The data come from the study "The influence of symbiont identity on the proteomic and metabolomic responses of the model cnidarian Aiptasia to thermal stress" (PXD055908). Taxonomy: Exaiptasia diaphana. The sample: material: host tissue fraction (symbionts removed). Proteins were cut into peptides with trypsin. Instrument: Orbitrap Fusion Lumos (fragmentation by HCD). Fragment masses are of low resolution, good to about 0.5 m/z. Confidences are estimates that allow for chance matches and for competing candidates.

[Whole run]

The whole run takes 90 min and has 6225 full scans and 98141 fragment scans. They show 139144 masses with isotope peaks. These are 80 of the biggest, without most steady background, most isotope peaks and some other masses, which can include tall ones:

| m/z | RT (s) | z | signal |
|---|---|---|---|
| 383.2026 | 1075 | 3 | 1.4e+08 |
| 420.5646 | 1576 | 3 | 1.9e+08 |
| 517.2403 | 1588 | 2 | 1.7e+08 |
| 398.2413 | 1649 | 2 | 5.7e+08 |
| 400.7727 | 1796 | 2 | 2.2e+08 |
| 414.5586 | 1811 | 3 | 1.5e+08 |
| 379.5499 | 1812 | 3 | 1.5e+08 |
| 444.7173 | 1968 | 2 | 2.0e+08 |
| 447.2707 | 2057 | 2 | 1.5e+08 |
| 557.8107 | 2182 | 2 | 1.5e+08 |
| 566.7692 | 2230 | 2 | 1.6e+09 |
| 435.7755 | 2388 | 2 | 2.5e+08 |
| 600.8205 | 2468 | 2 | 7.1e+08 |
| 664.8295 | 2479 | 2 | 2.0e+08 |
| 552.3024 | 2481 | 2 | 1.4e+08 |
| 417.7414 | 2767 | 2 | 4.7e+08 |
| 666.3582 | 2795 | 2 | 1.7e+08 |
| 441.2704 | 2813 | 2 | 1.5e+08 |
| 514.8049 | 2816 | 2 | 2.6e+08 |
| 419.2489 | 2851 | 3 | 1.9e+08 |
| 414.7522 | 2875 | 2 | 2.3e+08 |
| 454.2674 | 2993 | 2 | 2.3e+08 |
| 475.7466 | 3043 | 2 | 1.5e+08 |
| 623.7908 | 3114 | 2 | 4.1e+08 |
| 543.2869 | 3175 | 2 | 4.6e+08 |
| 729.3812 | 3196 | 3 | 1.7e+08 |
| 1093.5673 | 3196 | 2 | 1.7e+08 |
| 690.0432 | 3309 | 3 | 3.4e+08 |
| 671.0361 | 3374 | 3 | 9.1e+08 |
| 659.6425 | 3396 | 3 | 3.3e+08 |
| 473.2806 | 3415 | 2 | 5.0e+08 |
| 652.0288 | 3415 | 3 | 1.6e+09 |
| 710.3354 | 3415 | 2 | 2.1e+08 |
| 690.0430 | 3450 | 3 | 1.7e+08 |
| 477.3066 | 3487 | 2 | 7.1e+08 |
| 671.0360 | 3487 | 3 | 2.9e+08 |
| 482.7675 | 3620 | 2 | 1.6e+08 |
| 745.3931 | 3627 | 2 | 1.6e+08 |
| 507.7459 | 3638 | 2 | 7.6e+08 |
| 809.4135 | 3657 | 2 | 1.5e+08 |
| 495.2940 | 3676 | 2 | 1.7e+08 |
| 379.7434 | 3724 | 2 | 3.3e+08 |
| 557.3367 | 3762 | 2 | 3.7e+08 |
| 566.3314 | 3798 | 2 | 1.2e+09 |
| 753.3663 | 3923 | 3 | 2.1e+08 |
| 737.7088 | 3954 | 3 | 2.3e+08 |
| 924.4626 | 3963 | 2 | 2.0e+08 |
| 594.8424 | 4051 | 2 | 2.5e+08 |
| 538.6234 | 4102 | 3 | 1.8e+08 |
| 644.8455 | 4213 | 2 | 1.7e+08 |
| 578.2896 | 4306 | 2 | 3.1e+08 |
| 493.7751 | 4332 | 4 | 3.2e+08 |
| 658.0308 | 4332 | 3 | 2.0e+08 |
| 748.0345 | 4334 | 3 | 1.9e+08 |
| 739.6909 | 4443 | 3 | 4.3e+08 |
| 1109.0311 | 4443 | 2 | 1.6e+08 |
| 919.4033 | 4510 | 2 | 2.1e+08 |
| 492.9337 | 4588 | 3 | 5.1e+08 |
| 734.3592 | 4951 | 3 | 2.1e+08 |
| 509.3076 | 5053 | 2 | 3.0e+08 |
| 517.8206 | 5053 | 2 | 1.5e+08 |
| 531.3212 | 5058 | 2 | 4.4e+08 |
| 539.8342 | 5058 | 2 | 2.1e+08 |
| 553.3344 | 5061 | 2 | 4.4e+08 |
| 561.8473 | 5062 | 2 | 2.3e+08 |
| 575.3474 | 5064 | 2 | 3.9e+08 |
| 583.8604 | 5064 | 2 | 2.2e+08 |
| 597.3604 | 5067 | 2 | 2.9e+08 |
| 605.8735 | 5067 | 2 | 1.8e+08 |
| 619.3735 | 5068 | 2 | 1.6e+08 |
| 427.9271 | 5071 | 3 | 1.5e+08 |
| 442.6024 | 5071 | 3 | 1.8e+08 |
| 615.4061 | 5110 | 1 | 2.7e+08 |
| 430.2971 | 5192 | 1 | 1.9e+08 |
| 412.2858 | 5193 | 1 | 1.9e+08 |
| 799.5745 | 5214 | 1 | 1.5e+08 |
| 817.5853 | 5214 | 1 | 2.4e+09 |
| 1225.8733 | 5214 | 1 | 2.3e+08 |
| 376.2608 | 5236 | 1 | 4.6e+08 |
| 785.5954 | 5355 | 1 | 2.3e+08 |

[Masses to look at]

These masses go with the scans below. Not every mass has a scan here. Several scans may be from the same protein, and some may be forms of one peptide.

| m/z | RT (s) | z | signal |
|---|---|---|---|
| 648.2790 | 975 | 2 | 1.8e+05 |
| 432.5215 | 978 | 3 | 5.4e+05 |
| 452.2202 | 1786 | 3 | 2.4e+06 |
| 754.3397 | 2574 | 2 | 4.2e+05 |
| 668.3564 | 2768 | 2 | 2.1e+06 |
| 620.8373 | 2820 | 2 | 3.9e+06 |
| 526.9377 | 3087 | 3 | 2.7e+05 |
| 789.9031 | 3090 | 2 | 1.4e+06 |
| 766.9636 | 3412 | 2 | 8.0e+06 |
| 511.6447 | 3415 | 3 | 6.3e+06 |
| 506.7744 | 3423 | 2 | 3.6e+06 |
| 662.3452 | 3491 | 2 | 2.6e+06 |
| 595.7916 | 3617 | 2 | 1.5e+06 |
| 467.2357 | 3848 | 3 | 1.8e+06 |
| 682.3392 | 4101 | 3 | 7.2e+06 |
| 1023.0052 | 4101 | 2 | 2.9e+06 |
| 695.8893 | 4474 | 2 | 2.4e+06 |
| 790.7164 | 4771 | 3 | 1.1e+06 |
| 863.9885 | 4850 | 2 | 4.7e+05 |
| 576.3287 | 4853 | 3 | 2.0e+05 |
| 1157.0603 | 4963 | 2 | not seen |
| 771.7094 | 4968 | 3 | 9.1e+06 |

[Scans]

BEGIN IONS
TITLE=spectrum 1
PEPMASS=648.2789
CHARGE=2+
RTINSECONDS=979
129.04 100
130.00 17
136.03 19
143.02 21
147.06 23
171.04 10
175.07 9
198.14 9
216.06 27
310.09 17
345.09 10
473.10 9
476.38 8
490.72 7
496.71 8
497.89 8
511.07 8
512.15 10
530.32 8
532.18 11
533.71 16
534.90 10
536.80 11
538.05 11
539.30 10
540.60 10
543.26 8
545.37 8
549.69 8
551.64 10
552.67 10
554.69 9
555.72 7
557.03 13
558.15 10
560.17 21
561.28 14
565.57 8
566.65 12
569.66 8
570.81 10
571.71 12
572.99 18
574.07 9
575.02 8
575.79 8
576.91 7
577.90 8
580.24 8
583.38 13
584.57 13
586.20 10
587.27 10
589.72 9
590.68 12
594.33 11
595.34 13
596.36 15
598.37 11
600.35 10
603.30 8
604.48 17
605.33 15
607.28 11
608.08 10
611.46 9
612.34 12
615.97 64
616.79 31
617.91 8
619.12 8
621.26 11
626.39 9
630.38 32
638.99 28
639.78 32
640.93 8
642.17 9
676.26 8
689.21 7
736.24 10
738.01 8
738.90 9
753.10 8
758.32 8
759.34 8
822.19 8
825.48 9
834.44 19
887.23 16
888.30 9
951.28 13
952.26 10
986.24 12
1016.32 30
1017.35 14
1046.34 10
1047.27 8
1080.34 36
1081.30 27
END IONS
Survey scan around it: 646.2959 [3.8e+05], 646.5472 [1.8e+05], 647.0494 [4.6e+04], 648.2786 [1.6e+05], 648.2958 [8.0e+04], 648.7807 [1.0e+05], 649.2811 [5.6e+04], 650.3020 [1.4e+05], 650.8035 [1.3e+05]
Marked peaks: [(147.06, "y1"), (310.09, "y2"), (473.10, "y3"), (560.17, "y4"), (822.19, "y6"), (951.28, "y7"), (476.38, "y7++"), (1080.34, "y8"), (540.60, "y8++"), (216.06, "b2"), (345.09, "b3"), (621.26, "b5"), (736.24, "b6"), (986.24, "b8"), (129.04, "y1-H2O"), (543.26, "y4-NH3"), (198.14, "b2-H2O"), (136.03, "Imm-Y"), (952.26, "y7 M+1"), (1081.30, "y8 M+1")]
Leading candidate: SKEEM(ox)DSYYK (0.99)
Source protein: Thioredoxin domain-containing protein (A0A913Y699)

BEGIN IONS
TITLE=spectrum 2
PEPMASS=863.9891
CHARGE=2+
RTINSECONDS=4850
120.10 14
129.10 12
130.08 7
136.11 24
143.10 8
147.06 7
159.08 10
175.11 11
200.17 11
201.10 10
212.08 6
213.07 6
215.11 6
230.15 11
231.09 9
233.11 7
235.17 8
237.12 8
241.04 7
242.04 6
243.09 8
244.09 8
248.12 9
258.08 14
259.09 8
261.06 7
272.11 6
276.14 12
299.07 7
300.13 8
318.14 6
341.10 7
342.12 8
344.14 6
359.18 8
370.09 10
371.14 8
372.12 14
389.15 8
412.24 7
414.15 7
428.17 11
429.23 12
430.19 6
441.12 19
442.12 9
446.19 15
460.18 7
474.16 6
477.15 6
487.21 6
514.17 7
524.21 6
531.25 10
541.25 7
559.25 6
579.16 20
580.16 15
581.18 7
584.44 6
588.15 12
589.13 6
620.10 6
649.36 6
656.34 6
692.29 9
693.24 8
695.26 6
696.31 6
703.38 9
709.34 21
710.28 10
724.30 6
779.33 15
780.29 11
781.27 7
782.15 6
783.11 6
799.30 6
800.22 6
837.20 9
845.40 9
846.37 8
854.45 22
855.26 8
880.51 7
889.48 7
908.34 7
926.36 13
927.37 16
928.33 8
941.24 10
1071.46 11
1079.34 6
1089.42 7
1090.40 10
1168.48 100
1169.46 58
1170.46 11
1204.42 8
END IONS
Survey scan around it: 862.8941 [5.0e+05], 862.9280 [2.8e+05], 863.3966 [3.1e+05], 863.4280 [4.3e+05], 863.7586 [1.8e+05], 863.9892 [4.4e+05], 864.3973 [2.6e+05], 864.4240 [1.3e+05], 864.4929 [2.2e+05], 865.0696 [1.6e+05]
Marked peaks: [(175.11, "y1"), (359.18, "y3"), (709.34, "y7"), (837.20, "y8"), (908.34, "y9"), (1071.46, "y10"), (1168.48, "y11"), (276.14, "b2"), (389.15, "b3"), (446.19, "b4"), (559.25, "b5"), (656.34, "b6"), (341.10, "y3-H2O"), (342.12, "y3-NH3"), (692.29, "y7-NH3"), (258.08, "b2-H2O"), (372.12, "b3-NH3"), (428.17, "b4-H2O"), (429.23, "b4-NH3"), (541.25, "b5-H2O"), (248.12, "a2"), (531.25, "a5"), (120.10, "Imm-F"), (136.11, "Imm-Y"), (710.28, "y7 M+1"), (1169.46, "y11 M+1")]
Leading candidate: QFLGIPYAQPPVGALR (0.99)
Source protein: Carboxylic ester hydrolase (A0A913X6Z6)

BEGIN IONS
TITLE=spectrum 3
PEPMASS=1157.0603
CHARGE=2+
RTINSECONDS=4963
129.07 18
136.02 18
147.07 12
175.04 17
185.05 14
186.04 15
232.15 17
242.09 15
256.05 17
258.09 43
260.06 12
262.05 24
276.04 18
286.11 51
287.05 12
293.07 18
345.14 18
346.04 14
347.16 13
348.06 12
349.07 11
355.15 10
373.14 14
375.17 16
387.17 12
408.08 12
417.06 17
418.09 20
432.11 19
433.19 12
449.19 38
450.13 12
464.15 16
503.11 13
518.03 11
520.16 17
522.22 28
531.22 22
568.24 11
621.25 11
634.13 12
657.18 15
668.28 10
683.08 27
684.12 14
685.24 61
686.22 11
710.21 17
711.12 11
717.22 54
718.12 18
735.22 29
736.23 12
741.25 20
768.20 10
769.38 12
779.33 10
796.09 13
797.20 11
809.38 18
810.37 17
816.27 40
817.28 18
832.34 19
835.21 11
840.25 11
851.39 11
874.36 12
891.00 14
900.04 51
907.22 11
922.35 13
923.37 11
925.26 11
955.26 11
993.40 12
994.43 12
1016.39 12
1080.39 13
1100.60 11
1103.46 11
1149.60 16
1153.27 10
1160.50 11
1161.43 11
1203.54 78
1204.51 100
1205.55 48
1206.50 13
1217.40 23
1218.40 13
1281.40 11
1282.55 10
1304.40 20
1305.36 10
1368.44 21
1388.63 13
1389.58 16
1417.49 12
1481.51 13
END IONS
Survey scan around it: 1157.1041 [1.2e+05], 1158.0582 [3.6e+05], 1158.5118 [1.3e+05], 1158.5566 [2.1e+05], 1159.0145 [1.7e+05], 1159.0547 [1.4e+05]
Marked peaks: [(175.04, "y1"), (464.15, "y4"), (710.21, "y6"), (809.38, "y7"), (922.35, "y8"), (993.40, "y9"), (1203.54, "y11"), (1388.63, "y13"), (816.27, "y15++"), (276.04, "b2"), (568.24, "b4"), (683.08, "b5"), (796.09, "b6"), (925.26, "b7"), (258.09, "b2-H2O"), (907.22, "b7-H2O"), (768.20, "a6"), (136.02, "Imm-Y"), (684.12, "b5 M+1")]
Leading candidate: DC(cam)YEDLEGKPLAIVFVSSDR (0.99)
Source protein: Thioredoxin domain-containing protein (A0A913Y699)

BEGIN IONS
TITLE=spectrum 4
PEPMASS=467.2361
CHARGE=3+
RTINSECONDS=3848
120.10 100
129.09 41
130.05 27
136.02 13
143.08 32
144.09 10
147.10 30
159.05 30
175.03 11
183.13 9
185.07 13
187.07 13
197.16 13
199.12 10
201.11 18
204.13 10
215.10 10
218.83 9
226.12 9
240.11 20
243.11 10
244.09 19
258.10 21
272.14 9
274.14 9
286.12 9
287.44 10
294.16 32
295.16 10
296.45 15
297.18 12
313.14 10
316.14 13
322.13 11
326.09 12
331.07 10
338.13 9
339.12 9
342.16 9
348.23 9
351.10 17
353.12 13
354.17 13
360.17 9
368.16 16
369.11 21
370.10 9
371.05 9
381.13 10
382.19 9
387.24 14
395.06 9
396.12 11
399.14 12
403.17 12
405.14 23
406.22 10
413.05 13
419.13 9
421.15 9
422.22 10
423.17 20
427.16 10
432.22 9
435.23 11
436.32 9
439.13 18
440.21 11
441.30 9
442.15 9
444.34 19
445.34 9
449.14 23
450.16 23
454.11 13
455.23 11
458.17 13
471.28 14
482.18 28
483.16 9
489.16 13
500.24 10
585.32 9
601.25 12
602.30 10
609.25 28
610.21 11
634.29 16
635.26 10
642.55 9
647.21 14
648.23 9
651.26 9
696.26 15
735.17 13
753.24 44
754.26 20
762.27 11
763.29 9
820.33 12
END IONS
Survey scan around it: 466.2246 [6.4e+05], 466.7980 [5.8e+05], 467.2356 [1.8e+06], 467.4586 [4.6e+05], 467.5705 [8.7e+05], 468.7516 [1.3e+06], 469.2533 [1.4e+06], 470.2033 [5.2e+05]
Marked peaks: [(147.10, "y1"), (294.16, "y2"), (423.17, "y3"), (609.25, "y4"), (696.26, "y5"), (753.24, "y6"), (258.10, "b2"), (500.24, "b4"), (647.21, "b5"), (396.12, "b7++"), (489.16, "b8++"), (129.09, "y1-H2O"), (405.14, "y3-H2O"), (240.11, "b2-H2O"), (482.18, "b4-H2O"), (387.24, "b3 or b7-H2O++"), (120.10, "Imm-F"), (159.05, "Imm-W"), (610.21, "y4 M+1"), (754.26, "y6 M+1")]
Leading candidate: EKELFGSWEFK (0.99)
Source protein: Uncharacterized protein (A0A913XS95)

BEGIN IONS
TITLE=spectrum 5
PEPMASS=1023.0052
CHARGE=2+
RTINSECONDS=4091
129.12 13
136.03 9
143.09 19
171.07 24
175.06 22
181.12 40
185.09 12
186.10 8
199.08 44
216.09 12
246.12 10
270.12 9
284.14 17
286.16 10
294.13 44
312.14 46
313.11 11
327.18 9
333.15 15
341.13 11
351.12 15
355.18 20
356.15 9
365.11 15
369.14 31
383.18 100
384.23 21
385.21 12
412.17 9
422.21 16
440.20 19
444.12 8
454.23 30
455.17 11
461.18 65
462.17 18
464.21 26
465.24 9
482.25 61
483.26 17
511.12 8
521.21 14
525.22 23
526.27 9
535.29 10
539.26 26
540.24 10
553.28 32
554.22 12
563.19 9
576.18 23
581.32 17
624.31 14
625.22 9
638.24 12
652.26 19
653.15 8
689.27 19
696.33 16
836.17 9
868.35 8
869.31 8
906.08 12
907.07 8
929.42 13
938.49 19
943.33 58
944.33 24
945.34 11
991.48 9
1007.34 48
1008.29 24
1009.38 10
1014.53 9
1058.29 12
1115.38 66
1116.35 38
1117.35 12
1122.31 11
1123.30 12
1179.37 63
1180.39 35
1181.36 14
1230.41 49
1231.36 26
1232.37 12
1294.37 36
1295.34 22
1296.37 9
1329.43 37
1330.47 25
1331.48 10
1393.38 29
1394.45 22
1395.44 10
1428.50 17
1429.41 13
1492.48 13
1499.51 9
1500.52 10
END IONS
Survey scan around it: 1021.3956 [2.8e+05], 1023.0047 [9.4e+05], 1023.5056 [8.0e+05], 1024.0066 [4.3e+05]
Marked peaks: [(175.06, "y1"), (246.12, "y2"), (333.15, "y3"), (461.18, "y4"), (576.18, "y5"), (689.27, "y6"), (836.17, "y7"), (1007.34, "y9"), (1122.31, "y10"), (1179.37, "y11"), (1294.37, "y12"), (1393.38, "y13"), (1492.48, "y14"), (171.07, "b2"), (369.14, "b4"), (482.25, "b5"), (553.28, "b6"), (652.26, "b7"), (444.12, "y4-NH3"), (351.12, "b4-H2O"), (464.21, "b5-H2O"), (535.29, "b6-H2O"), (143.09, "a2"), (341.13, "a4"), (454.23, "a5"), (525.22, "a6"), (624.31, "a7"), (462.17, "y4 M+1"), (465.24, "b5-H2O M+1"), (483.26, "b5 M+1"), (554.22, "b6 M+1"), (653.15, "b7 M+1"), (1008.29, "y9 M+1"), (1180.39, "y11 M+1"), (1295.34, "y12 M+1"), (1394.45, "y13 M+1")]
Leading candidate: GIPTLAVVDGDGNM(ox)LDQSAR (0.99)
Source protein: Thioredoxin domain-containing protein (A0A913Y699)

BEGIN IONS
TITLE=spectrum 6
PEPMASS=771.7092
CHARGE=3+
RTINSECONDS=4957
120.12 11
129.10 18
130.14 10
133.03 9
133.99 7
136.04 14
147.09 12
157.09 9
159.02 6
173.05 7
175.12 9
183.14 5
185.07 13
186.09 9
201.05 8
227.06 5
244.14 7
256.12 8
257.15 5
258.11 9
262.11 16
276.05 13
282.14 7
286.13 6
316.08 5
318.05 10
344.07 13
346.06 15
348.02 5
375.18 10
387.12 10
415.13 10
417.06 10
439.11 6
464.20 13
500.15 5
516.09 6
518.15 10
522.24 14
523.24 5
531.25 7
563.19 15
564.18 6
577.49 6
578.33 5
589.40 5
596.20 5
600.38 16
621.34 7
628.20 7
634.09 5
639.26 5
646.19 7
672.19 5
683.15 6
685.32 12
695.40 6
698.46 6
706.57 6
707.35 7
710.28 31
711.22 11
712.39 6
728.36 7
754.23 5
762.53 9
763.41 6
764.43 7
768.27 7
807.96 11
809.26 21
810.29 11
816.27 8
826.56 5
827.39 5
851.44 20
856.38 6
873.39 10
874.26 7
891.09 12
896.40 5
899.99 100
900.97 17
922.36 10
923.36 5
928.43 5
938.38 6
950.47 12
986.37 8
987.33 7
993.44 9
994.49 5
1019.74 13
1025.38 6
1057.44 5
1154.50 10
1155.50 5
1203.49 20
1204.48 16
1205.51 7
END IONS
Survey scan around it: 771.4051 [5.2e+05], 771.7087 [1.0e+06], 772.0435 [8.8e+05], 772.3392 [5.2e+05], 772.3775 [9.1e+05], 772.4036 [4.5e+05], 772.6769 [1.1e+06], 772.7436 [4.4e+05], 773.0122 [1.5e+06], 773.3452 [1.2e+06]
The same neutral mass as scan 3, at another charge and at about the same time. The peaks in common include that scan's b5, y1, y4, y6, y7, y8, y9 and y11.
Marked peaks: [(175.12, "y1"), (464.20, "y4"), (563.19, "y5"), (710.28, "y6"), (809.26, "y7"), (922.36, "y8"), (993.44, "y9"), (1203.49, "y11"), (873.39, "y16++"), (1019.74, "y18++"), (276.05, "b2"), (439.11, "b3"), (683.15, "b5"), (157.09, "y1-H2O"), (120.12, "Imm-F"), (136.04, "Imm-Y"), (564.18, "y5 M+1"), (711.22, "y6 M+1"), (810.29, "y7 M+1"), (923.36, "y8 M+1"), (994.49, "y9 M+1"), (1204.48, "y11 M+1")]
Leading candidate: DC(cam)YEDLEGKPLAIVFVSSDR (0.98)
Source protein: Thioredoxin domain-containing protein (A0A913Y699)

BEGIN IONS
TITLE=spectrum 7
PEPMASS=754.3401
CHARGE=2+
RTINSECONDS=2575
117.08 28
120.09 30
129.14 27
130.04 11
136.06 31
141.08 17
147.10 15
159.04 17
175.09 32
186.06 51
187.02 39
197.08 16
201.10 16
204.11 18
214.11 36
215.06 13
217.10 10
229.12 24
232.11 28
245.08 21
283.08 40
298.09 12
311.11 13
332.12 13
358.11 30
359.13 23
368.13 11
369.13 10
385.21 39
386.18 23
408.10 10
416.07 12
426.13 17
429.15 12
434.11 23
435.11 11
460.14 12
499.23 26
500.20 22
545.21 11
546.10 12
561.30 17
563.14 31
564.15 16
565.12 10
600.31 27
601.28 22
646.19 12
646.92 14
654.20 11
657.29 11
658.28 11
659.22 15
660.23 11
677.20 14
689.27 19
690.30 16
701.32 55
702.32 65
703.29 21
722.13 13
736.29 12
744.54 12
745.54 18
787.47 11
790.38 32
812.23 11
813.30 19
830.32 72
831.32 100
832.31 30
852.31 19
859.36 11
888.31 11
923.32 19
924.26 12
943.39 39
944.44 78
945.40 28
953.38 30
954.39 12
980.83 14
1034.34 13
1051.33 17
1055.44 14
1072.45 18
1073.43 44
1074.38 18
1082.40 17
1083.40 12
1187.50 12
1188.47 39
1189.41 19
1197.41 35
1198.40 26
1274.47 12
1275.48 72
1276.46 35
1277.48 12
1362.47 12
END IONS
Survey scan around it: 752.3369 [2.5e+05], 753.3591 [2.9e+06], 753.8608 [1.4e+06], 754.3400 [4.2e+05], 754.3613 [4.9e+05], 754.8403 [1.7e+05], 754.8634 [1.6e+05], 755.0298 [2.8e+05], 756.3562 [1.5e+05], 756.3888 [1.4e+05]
Marked peaks: [(175.09, "y1"), (460.14, "y4"), (561.30, "y5"), (689.27, "y6"), (790.38, "y7"), (953.38, "y8"), (1082.40, "y9"), (1197.41, "y10"), (311.11, "b2"), (426.13, "b3"), (245.08, "y2-NH3"), (408.10, "b3-H2O"), (283.08, "a2"), (745.54, "parent-H2O++"), (136.06, "Imm-Y"), (954.39, "y8 M+1"), (1083.40, "y9 M+1"), (1198.40, "y10 M+1")]
Leading candidate: FYDEYTQTTPSR (0.90)
Source protein: Dolichyl-diphosphooligosaccharide--protein glycosyltransferase subunit DAD1 (A0A913XAG4)

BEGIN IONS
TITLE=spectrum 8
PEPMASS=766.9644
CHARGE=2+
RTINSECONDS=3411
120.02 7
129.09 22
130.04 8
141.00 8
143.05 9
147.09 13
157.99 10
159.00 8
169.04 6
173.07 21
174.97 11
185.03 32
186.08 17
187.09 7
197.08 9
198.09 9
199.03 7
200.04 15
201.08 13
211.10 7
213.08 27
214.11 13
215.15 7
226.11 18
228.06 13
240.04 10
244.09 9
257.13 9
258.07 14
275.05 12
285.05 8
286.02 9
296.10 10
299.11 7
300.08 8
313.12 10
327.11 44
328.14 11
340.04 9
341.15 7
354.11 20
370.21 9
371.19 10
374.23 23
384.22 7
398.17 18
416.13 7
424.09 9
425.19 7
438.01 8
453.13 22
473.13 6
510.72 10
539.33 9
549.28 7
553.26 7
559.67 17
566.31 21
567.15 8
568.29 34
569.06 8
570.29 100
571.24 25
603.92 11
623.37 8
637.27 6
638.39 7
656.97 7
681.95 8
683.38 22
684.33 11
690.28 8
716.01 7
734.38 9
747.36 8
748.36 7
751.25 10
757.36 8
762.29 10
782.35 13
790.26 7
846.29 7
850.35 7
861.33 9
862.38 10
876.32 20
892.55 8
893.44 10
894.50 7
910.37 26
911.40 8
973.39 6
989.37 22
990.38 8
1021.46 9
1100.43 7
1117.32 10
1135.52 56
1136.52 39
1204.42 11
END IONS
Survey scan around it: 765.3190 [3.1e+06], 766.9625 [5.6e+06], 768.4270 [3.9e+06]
Marked peaks: [(147.09, "y1"), (275.05, "y2"), (374.23, "y3"), (473.13, "y4"), (570.29, "y5"), (683.38, "y6"), (782.35, "y7"), (910.37, "y8"), (1135.52, "y10"), (568.29, "y10++"), (603.92, "y11++"), (213.08, "b2"), (327.11, "b3"), (398.17, "b4"), (623.37, "b6"), (751.25, "b7"), (850.35, "b8"), (257.13, "y2-H2O"), (258.07, "y2-NH3"), (553.26, "y5-NH3"), (893.44, "y8-NH3"), (734.38, "b7-NH3"), (185.03, "a2"), (299.11, "a3"), (370.21, "a4"), (571.24, "y5 M+1"), (684.33, "y6 M+1"), (894.50, "y8-NH3 M+1"), (911.40, "y8 M+1"), (1136.52, "y10 M+1")]
Leading candidate: LVNAPQQVIPVVQK (0.99)
Source protein: Uncharacterized protein (A0A913XS95)

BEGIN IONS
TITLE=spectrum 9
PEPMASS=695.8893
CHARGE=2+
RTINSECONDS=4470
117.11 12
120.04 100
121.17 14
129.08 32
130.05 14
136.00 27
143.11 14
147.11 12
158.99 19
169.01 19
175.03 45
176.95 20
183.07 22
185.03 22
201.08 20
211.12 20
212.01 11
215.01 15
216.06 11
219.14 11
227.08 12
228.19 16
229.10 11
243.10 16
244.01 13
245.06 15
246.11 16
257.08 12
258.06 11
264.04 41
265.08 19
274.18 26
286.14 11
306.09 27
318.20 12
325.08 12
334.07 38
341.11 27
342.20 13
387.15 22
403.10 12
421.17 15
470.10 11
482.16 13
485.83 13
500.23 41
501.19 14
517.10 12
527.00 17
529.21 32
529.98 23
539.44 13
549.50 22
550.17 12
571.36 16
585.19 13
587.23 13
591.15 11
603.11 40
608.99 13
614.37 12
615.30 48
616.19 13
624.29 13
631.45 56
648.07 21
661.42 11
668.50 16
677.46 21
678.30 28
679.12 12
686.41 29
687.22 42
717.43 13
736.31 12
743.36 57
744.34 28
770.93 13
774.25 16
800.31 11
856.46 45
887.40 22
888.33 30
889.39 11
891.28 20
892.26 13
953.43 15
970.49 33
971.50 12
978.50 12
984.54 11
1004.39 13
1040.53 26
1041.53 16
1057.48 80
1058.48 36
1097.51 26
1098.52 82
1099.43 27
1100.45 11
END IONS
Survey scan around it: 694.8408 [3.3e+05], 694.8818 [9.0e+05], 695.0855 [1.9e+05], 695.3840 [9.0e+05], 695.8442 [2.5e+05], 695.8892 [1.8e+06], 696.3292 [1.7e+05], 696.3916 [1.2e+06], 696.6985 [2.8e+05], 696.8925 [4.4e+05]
Marked peaks: [(175.03, "y1"), (274.18, "y2"), (387.15, "y3"), (500.23, "y4"), (615.30, "y5"), (743.36, "y6"), (856.46, "y7"), (970.49, "y8"), (485.83, "y8++"), (1057.48, "y9"), (529.21, "y9++"), (603.11, "y10++"), (631.45, "y11++"), (334.07, "b3"), (421.17, "b4"), (891.28, "b8"), (1004.39, "b9"), (257.08, "y2-NH3"), (953.43, "y8-NH3"), (1040.53, "y9-NH3"), (169.01, "b2-H2O"), (403.10, "b4-H2O"), (517.10, "b5-H2O"), (158.99, "a2"), (306.09, "a3"), (687.22, "parent-H2O++"), (120.04, "Imm-F"), (501.19, "y4 M+1"), (616.19, "y5 M+1"), (744.34, "y6 M+1"), (892.26, "b8 M+1"), (971.50, "y8 M+1"), (1041.53, "y9-NH3 M+1"), (1058.48, "y9 M+1")]
Leading candidate: (ac)-SGFSNLKDIIVR (0.99)
Source protein: Dolichyl-diphosphooligosaccharide--protein glycosyltransferase subunit DAD1 (A0A913XAG4)

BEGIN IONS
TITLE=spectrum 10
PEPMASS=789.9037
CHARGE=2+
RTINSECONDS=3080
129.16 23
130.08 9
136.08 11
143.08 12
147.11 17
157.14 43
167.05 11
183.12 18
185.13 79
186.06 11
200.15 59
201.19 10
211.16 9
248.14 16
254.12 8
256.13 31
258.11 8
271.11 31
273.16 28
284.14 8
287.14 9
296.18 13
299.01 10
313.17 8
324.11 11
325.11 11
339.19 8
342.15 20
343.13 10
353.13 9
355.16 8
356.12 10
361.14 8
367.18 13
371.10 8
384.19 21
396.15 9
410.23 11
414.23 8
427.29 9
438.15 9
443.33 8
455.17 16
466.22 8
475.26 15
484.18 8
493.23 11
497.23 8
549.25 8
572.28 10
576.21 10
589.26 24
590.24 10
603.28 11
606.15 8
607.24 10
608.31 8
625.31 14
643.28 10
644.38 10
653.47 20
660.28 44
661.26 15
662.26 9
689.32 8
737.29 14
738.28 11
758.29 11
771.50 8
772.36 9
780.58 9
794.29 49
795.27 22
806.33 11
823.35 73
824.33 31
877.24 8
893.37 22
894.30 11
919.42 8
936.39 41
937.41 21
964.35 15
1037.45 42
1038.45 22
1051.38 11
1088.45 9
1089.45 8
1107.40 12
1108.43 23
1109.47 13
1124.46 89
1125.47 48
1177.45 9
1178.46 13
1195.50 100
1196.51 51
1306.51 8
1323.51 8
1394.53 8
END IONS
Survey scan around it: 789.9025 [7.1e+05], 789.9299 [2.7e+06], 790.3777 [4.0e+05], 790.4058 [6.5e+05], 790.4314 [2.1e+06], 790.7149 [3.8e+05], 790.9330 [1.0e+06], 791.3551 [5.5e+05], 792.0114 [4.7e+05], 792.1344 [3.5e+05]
Marked peaks: [(147.11, "y1"), (493.23, "y4"), (737.29, "y6"), (794.29, "y7"), (893.37, "y8"), (964.35, "y9"), (1051.38, "y10"), (1108.43, "y11"), (1195.50, "y12"), (1323.51, "y13"), (1394.53, "y14"), (185.13, "b2"), (256.13, "b3"), (384.19, "b4"), (1178.46, "y12-NH3"), (1306.51, "y13-NH3"), (167.05, "b2-H2O"), (367.18, "b4-NH3"), (157.14, "a2"), (356.12, "a4"), (443.33, "a5"), (795.27, "y7 M+1"), (894.30, "y8 M+1"), (1109.47, "y11 M+1"), (1196.51, "y12 M+1")]
Leading candidate: AIAQSGSAVGPFSC(cam)VK (0.99)
Source protein: Carboxylic ester hydrolase (A0A913X6Z6)

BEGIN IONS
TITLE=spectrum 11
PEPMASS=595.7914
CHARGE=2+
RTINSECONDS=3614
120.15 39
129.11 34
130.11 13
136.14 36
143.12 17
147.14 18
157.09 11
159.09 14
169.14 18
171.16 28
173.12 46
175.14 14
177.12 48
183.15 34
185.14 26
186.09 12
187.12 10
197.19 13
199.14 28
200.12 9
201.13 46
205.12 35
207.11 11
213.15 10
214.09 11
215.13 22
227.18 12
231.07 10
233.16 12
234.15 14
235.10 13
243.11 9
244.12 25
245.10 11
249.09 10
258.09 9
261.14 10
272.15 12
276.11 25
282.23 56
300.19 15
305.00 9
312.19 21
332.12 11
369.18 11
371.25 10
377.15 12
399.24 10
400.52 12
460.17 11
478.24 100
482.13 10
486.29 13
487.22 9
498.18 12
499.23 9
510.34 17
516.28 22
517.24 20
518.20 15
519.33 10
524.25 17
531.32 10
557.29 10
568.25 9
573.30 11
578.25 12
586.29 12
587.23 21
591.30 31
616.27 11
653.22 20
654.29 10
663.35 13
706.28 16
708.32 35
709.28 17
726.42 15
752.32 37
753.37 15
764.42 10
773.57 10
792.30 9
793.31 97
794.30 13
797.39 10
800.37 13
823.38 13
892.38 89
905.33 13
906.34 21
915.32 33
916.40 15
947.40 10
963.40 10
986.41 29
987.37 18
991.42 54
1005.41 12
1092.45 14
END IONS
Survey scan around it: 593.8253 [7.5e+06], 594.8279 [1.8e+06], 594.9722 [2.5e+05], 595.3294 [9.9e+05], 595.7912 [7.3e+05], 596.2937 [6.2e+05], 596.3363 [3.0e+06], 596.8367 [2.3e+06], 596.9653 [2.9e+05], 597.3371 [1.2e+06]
Marked peaks: [(147.14, "y1"), (377.15, "y3"), (524.25, "y4"), (653.22, "y5"), (752.32, "y6"), (915.32, "y7"), (986.41, "y8"), (205.12, "b2"), (129.11, "y1-H2O"), (177.12, "a2"), (258.09, "b3-H2O or y2-H2O"), (276.11, "y2 or b3"), (120.15, "Imm-F"), (136.14, "Imm-Y"), (654.29, "y5 M+1"), (753.37, "y6 M+1"), (916.40, "y7 M+1"), (987.37, "y8 M+1")]
Leading candidate: GFAYVEFTEK (0.99)
Source protein: RRM domain-containing protein (A0A913XDQ8)

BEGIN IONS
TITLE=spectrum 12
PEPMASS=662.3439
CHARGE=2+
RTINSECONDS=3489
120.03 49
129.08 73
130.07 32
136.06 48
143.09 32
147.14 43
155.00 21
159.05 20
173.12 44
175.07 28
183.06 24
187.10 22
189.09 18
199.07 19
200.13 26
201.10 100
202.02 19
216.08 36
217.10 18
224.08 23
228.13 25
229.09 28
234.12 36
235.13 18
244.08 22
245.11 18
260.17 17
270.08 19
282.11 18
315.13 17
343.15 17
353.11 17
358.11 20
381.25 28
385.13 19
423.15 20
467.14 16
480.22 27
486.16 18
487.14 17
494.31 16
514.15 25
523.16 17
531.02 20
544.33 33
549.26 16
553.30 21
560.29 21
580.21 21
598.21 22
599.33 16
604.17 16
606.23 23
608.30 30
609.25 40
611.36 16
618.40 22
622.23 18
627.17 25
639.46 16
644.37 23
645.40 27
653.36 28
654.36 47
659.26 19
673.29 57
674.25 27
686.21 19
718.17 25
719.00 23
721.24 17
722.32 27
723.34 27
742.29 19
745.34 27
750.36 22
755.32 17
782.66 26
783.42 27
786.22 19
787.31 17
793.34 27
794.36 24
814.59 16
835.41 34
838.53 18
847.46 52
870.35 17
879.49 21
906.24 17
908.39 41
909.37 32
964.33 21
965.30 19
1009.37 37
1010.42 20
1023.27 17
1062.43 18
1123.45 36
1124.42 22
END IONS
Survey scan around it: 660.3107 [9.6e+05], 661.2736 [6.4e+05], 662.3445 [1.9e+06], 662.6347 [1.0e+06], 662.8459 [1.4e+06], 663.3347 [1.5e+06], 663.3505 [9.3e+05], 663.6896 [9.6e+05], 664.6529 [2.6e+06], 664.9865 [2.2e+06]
Marked peaks: [(147.14, "y1"), (234.12, "y2"), (381.25, "y3"), (480.22, "y4"), (609.25, "y5"), (722.32, "y6"), (793.34, "y7"), (908.39, "y8"), (1009.37, "y9"), (1123.45, "y10"), (201.10, "b2"), (315.13, "b3"), (531.02, "b5"), (129.08, "y1-H2O"), (183.06, "b2-H2O"), (514.15, "b5-NH3"), (173.12, "a2"), (653.36, "parent-H2O++"), (120.03, "Imm-F"), (1010.42, "y9 M+1"), (1124.42, "y10 M+1")]
Leading candidate: VTNTDALEVFSK (0.99)
Source protein: Carboxylic ester hydrolase (A0A913X6Z6)

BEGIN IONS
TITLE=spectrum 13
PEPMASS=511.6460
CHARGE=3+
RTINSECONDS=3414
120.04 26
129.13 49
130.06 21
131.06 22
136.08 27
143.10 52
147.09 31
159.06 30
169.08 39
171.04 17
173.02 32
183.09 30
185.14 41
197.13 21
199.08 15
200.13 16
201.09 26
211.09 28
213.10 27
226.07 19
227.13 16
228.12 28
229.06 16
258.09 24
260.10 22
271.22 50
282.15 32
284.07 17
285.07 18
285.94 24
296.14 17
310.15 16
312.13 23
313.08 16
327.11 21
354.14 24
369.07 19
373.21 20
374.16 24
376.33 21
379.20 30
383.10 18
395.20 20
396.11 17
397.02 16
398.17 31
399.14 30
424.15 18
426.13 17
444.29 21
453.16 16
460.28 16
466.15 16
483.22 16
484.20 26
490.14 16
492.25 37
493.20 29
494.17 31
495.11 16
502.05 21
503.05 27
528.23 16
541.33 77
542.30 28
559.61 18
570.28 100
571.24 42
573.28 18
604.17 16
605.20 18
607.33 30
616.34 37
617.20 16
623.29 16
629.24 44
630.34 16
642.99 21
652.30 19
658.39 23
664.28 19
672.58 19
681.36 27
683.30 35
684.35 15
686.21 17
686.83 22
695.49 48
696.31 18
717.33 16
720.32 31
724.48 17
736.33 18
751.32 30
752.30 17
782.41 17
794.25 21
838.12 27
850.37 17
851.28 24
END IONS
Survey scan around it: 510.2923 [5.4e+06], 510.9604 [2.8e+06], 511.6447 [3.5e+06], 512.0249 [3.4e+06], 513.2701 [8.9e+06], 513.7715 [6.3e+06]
The same neutral mass as scan 8, in a different charge state and at about the same time. Recurring here: scan 8's b6, b7, b8, y1, y3, y5, y6 and y7.
Marked peaks: [(147.09, "y1"), (374.16, "y3"), (570.28, "y5"), (683.30, "y6"), (782.41, "y7"), (213.10, "b2"), (327.11, "b3"), (398.17, "b4"), (623.29, "b6"), (751.32, "b7"), (376.33, "b7++"), (850.37, "b8"), (258.09, "y2-NH3"), (310.15, "b3-NH3"), (185.14, "a2"), (571.24, "y5 M+1"), (684.35, "y6 M+1"), (752.30, "b7 M+1")]
Leading candidate: LVNAPQQVIPVVQK (0.99)
Source protein: Uncharacterized protein (A0A913XS95)

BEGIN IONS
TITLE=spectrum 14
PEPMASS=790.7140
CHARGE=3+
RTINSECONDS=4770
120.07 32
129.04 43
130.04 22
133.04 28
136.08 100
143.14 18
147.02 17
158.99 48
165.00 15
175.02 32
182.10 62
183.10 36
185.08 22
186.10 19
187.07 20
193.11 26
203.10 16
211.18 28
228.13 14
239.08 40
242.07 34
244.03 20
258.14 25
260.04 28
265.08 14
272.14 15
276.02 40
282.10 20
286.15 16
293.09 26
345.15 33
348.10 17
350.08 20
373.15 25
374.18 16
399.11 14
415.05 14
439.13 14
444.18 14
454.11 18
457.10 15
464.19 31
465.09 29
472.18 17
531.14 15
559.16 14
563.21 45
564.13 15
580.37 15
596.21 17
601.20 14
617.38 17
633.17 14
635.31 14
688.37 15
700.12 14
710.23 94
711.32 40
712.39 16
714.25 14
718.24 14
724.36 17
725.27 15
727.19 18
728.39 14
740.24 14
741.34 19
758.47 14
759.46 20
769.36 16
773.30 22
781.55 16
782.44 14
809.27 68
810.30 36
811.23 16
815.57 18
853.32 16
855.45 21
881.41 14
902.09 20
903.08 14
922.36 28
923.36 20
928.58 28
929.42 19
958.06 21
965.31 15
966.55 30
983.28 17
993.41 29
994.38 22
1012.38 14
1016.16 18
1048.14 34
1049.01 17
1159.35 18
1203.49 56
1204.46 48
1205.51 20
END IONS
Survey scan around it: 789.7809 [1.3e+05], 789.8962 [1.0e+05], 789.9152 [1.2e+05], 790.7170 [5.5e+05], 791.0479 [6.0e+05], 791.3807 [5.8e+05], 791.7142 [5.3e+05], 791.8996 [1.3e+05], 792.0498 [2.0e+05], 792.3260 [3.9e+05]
Against scan 3, the neutral mass is about 57.01 Da heavier. Shared peaks include that scan's b2, y1, y4, y6, y7, y8, y9 and y11.
Marked peaks: [(175.02, "y1"), (464.19, "y4"), (563.21, "y5"), (710.23, "y6"), (809.27, "y7"), (922.36, "y8"), (993.41, "y9"), (1203.49, "y11"), (759.46, "y14++"), (902.09, "y16++"), (966.55, "y17++"), (1048.14, "y18++"), (276.02, "b2"), (439.13, "b3"), (633.17, "b10++"), (781.55, "b13++"), (120.07, "Imm-F"), (136.08, "Imm-Y"), (564.13, "y5 M+1"), (711.32, "y6 M+1"), (810.30, "y7 M+1"), (923.36, "y8 M+1"), (994.38, "y9 M+1"), (1204.46, "y11 M+1")]
Leading candidate: DC(cam)YED(cam)LEGKPLAIVFVSSDR (0.70); alternatively DC(cam)YE(cam)DLEGKPLAIVFVSSDR (0.15)
The doubt is over which residue is modified.
Source protein: Thioredoxin domain-containing protein (A0A913Y699)

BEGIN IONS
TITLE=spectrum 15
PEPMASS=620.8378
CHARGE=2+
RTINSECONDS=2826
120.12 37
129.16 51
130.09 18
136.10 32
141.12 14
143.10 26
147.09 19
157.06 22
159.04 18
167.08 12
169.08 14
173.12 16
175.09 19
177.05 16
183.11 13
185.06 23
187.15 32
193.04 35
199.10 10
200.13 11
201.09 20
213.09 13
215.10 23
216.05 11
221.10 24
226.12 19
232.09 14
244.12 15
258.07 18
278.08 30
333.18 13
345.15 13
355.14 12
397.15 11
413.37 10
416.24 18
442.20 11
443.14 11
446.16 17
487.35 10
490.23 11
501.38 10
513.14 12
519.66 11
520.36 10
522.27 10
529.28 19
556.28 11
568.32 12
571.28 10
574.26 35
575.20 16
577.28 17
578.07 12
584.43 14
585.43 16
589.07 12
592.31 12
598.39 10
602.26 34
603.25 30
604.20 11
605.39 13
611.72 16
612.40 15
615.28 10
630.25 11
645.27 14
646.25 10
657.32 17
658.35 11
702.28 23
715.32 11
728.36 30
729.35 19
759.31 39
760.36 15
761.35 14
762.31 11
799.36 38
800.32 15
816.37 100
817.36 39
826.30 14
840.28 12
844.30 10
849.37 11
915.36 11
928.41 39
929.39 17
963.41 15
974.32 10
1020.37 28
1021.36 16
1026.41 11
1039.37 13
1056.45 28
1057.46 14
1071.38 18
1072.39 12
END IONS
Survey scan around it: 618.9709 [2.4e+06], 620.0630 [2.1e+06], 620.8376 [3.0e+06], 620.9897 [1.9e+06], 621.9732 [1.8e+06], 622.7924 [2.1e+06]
Marked peaks: [(175.09, "y1"), (232.09, "y2"), (345.15, "y3"), (416.24, "y4"), (529.28, "y5"), (657.32, "y6"), (728.36, "y7"), (799.36, "y8"), (928.41, "y9"), (1056.45, "y10"), (577.28, "y11++"), (185.06, "b2"), (442.20, "b4"), (513.14, "b5"), (167.08, "b2-H2O"), (157.06, "a2 or y1-H2O"), (611.72, "parent-H2O++"), (729.35, "y7 M+1"), (800.32, "y8 M+1"), (929.39, "y9 M+1"), (1057.46, "y10 M+1")]
Leading candidate: SPQEAAQLALGR (0.99)
Source protein: N(4)-(beta-N-acetylglucosaminyl)-L-asparaginase (A0A913WSI0)

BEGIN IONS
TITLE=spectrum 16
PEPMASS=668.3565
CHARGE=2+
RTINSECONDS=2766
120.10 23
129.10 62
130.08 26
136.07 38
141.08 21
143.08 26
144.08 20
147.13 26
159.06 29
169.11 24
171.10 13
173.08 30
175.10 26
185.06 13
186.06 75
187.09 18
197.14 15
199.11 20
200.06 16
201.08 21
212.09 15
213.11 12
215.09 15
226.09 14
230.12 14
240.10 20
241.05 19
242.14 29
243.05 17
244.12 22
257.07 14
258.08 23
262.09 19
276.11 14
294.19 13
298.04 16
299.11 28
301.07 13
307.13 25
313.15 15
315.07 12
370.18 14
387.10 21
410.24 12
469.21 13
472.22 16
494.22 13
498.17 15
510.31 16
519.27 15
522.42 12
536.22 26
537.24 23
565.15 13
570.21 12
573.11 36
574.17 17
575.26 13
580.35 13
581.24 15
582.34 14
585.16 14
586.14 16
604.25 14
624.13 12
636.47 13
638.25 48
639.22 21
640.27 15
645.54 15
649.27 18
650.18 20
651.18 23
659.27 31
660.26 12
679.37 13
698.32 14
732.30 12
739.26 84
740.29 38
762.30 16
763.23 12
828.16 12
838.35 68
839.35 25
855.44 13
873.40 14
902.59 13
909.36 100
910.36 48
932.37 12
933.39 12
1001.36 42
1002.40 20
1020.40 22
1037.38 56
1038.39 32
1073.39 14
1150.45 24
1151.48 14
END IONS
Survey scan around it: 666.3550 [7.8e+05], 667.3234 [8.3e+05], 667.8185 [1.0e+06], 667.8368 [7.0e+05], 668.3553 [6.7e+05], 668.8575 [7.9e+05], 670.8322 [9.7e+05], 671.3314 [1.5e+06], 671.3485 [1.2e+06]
Marked peaks: [(175.10, "y1"), (581.24, "y5"), (638.25, "y6"), (739.26, "y7"), (370.18, "y7++"), (838.35, "y8"), (909.36, "y9"), (1037.38, "y10"), (519.27, "y10++"), (1150.45, "y11"), (186.06, "b2"), (299.11, "b3"), (498.17, "b5"), (698.32, "b7"), (257.07, "y2-NH3"), (1020.40, "y10-NH3"), (659.27, "parent-H2O++"), (136.07, "Imm-Y"), (639.22, "y6 M+1"), (740.29, "y7 M+1"), (839.35, "y8 M+1"), (910.36, "y9 M+1"), (1038.39, "y10 M+1"), (1151.48, "y11 M+1")]
Leading candidate: GQLQAVTGGYSVR (0.99)
Source protein: Carboxylic ester hydrolase (A0A913X6Z6)

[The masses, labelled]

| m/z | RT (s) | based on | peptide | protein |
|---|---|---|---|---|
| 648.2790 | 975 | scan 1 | SKEEM(ox)DSYYK | Thioredoxin domain-containing protein (A0A913Y699) |
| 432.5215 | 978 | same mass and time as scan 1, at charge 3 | SKEEM(ox)DSYYK | Thioredoxin domain-containing protein (A0A913Y699) |
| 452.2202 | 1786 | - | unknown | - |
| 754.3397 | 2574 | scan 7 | FYDEYTQTTPSR | Dolichyl-diphosphooligosaccharide--protein glycosyltransferase subunit DAD1 (A0A913XAG4) |
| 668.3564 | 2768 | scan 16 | GQLQAVTGGYSVR | Carboxylic ester hydrolase (A0A913X6Z6) |
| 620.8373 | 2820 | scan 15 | SPQEAAQLALGR | N(4)-(beta-N-acetylglucosaminyl)-L-asparaginase (A0A913WSI0) |
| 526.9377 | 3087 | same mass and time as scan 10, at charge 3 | AIAQSGSAVGPFSC(cam)VK | Carboxylic ester hydrolase (A0A913X6Z6) |
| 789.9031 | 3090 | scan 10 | AIAQSGSAVGPFSC(cam)VK | Carboxylic ester hydrolase (A0A913X6Z6) |
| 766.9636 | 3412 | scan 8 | LVNAPQQVIPVVQK | Uncharacterized protein (A0A913XS95) |
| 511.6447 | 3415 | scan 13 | LVNAPQQVIPVVQK | Uncharacterized protein (A0A913XS95) |
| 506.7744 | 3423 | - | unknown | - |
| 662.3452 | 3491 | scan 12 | VTNTDALEVFSK | Carboxylic ester hydrolase (A0A913X6Z6) |
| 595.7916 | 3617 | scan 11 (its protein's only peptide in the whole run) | GFAYVEFTEK | RRM domain-containing protein (A0A913XDQ8) (rests on one peptide) |
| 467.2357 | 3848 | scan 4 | EKELFGSWEFK | Uncharacterized protein (A0A913XS95) |
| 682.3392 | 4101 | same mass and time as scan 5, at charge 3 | GIPTLAVVDGDGNM(ox)LDQSAR | Thioredoxin domain-containing protein (A0A913Y699) |
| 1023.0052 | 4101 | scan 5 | GIPTLAVVDGDGNM(ox)LDQSAR | Thioredoxin domain-containing protein (A0A913Y699) |
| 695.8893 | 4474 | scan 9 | (ac)-SGFSNLKDIIVR | Dolichyl-diphosphooligosaccharide--protein glycosyltransferase subunit DAD1 (A0A913XAG4) |
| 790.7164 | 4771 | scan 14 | DC(cam)YED(cam)LEGKPLAIVFVSSDR (site uncertain) | Thioredoxin domain-containing protein (A0A913Y699) |
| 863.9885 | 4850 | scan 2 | QFLGIPYAQPPVGALR | Carboxylic ester hydrolase (A0A913X6Z6) |
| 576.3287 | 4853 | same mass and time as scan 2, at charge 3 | QFLGIPYAQPPVGALR | Carboxylic ester hydrolase (A0A913X6Z6) |
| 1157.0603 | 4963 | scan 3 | DC(cam)YEDLEGKPLAIVFVSSDR | Thioredoxin domain-containing protein (A0A913Y699) |
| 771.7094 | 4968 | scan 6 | DC(cam)YEDLEGKPLAIVFVSSDR | Thioredoxin domain-containing protein (A0A913Y699) |

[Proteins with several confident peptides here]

- Scans 1, 3, 5, 6 and 14: 3 peptides of Thioredoxin domain-containing protein (A0A913Y699). These scans cover residues 49-78 and 105-124 of its 145 residues.
- Scans 2, 10, 12 and 16: 4 peptides of Carboxylic ester hydrolase (A0A913X6Z6). These scans cover residues 40-68 and 250-277 of its 587 residues.
- Scans 4, 8 and 13: 2 peptides of Uncharacterized protein (A0A913XS95). These scans cover residues 263-276 and 289-299 of its 483 residues.
- Scans 7 and 9: 2 peptides of Dolichyl-diphosphooligosaccharide--protein glycosyltransferase subunit DAD1 (A0A913XAG4). These scans cover residues 2-25 of its 115 residues.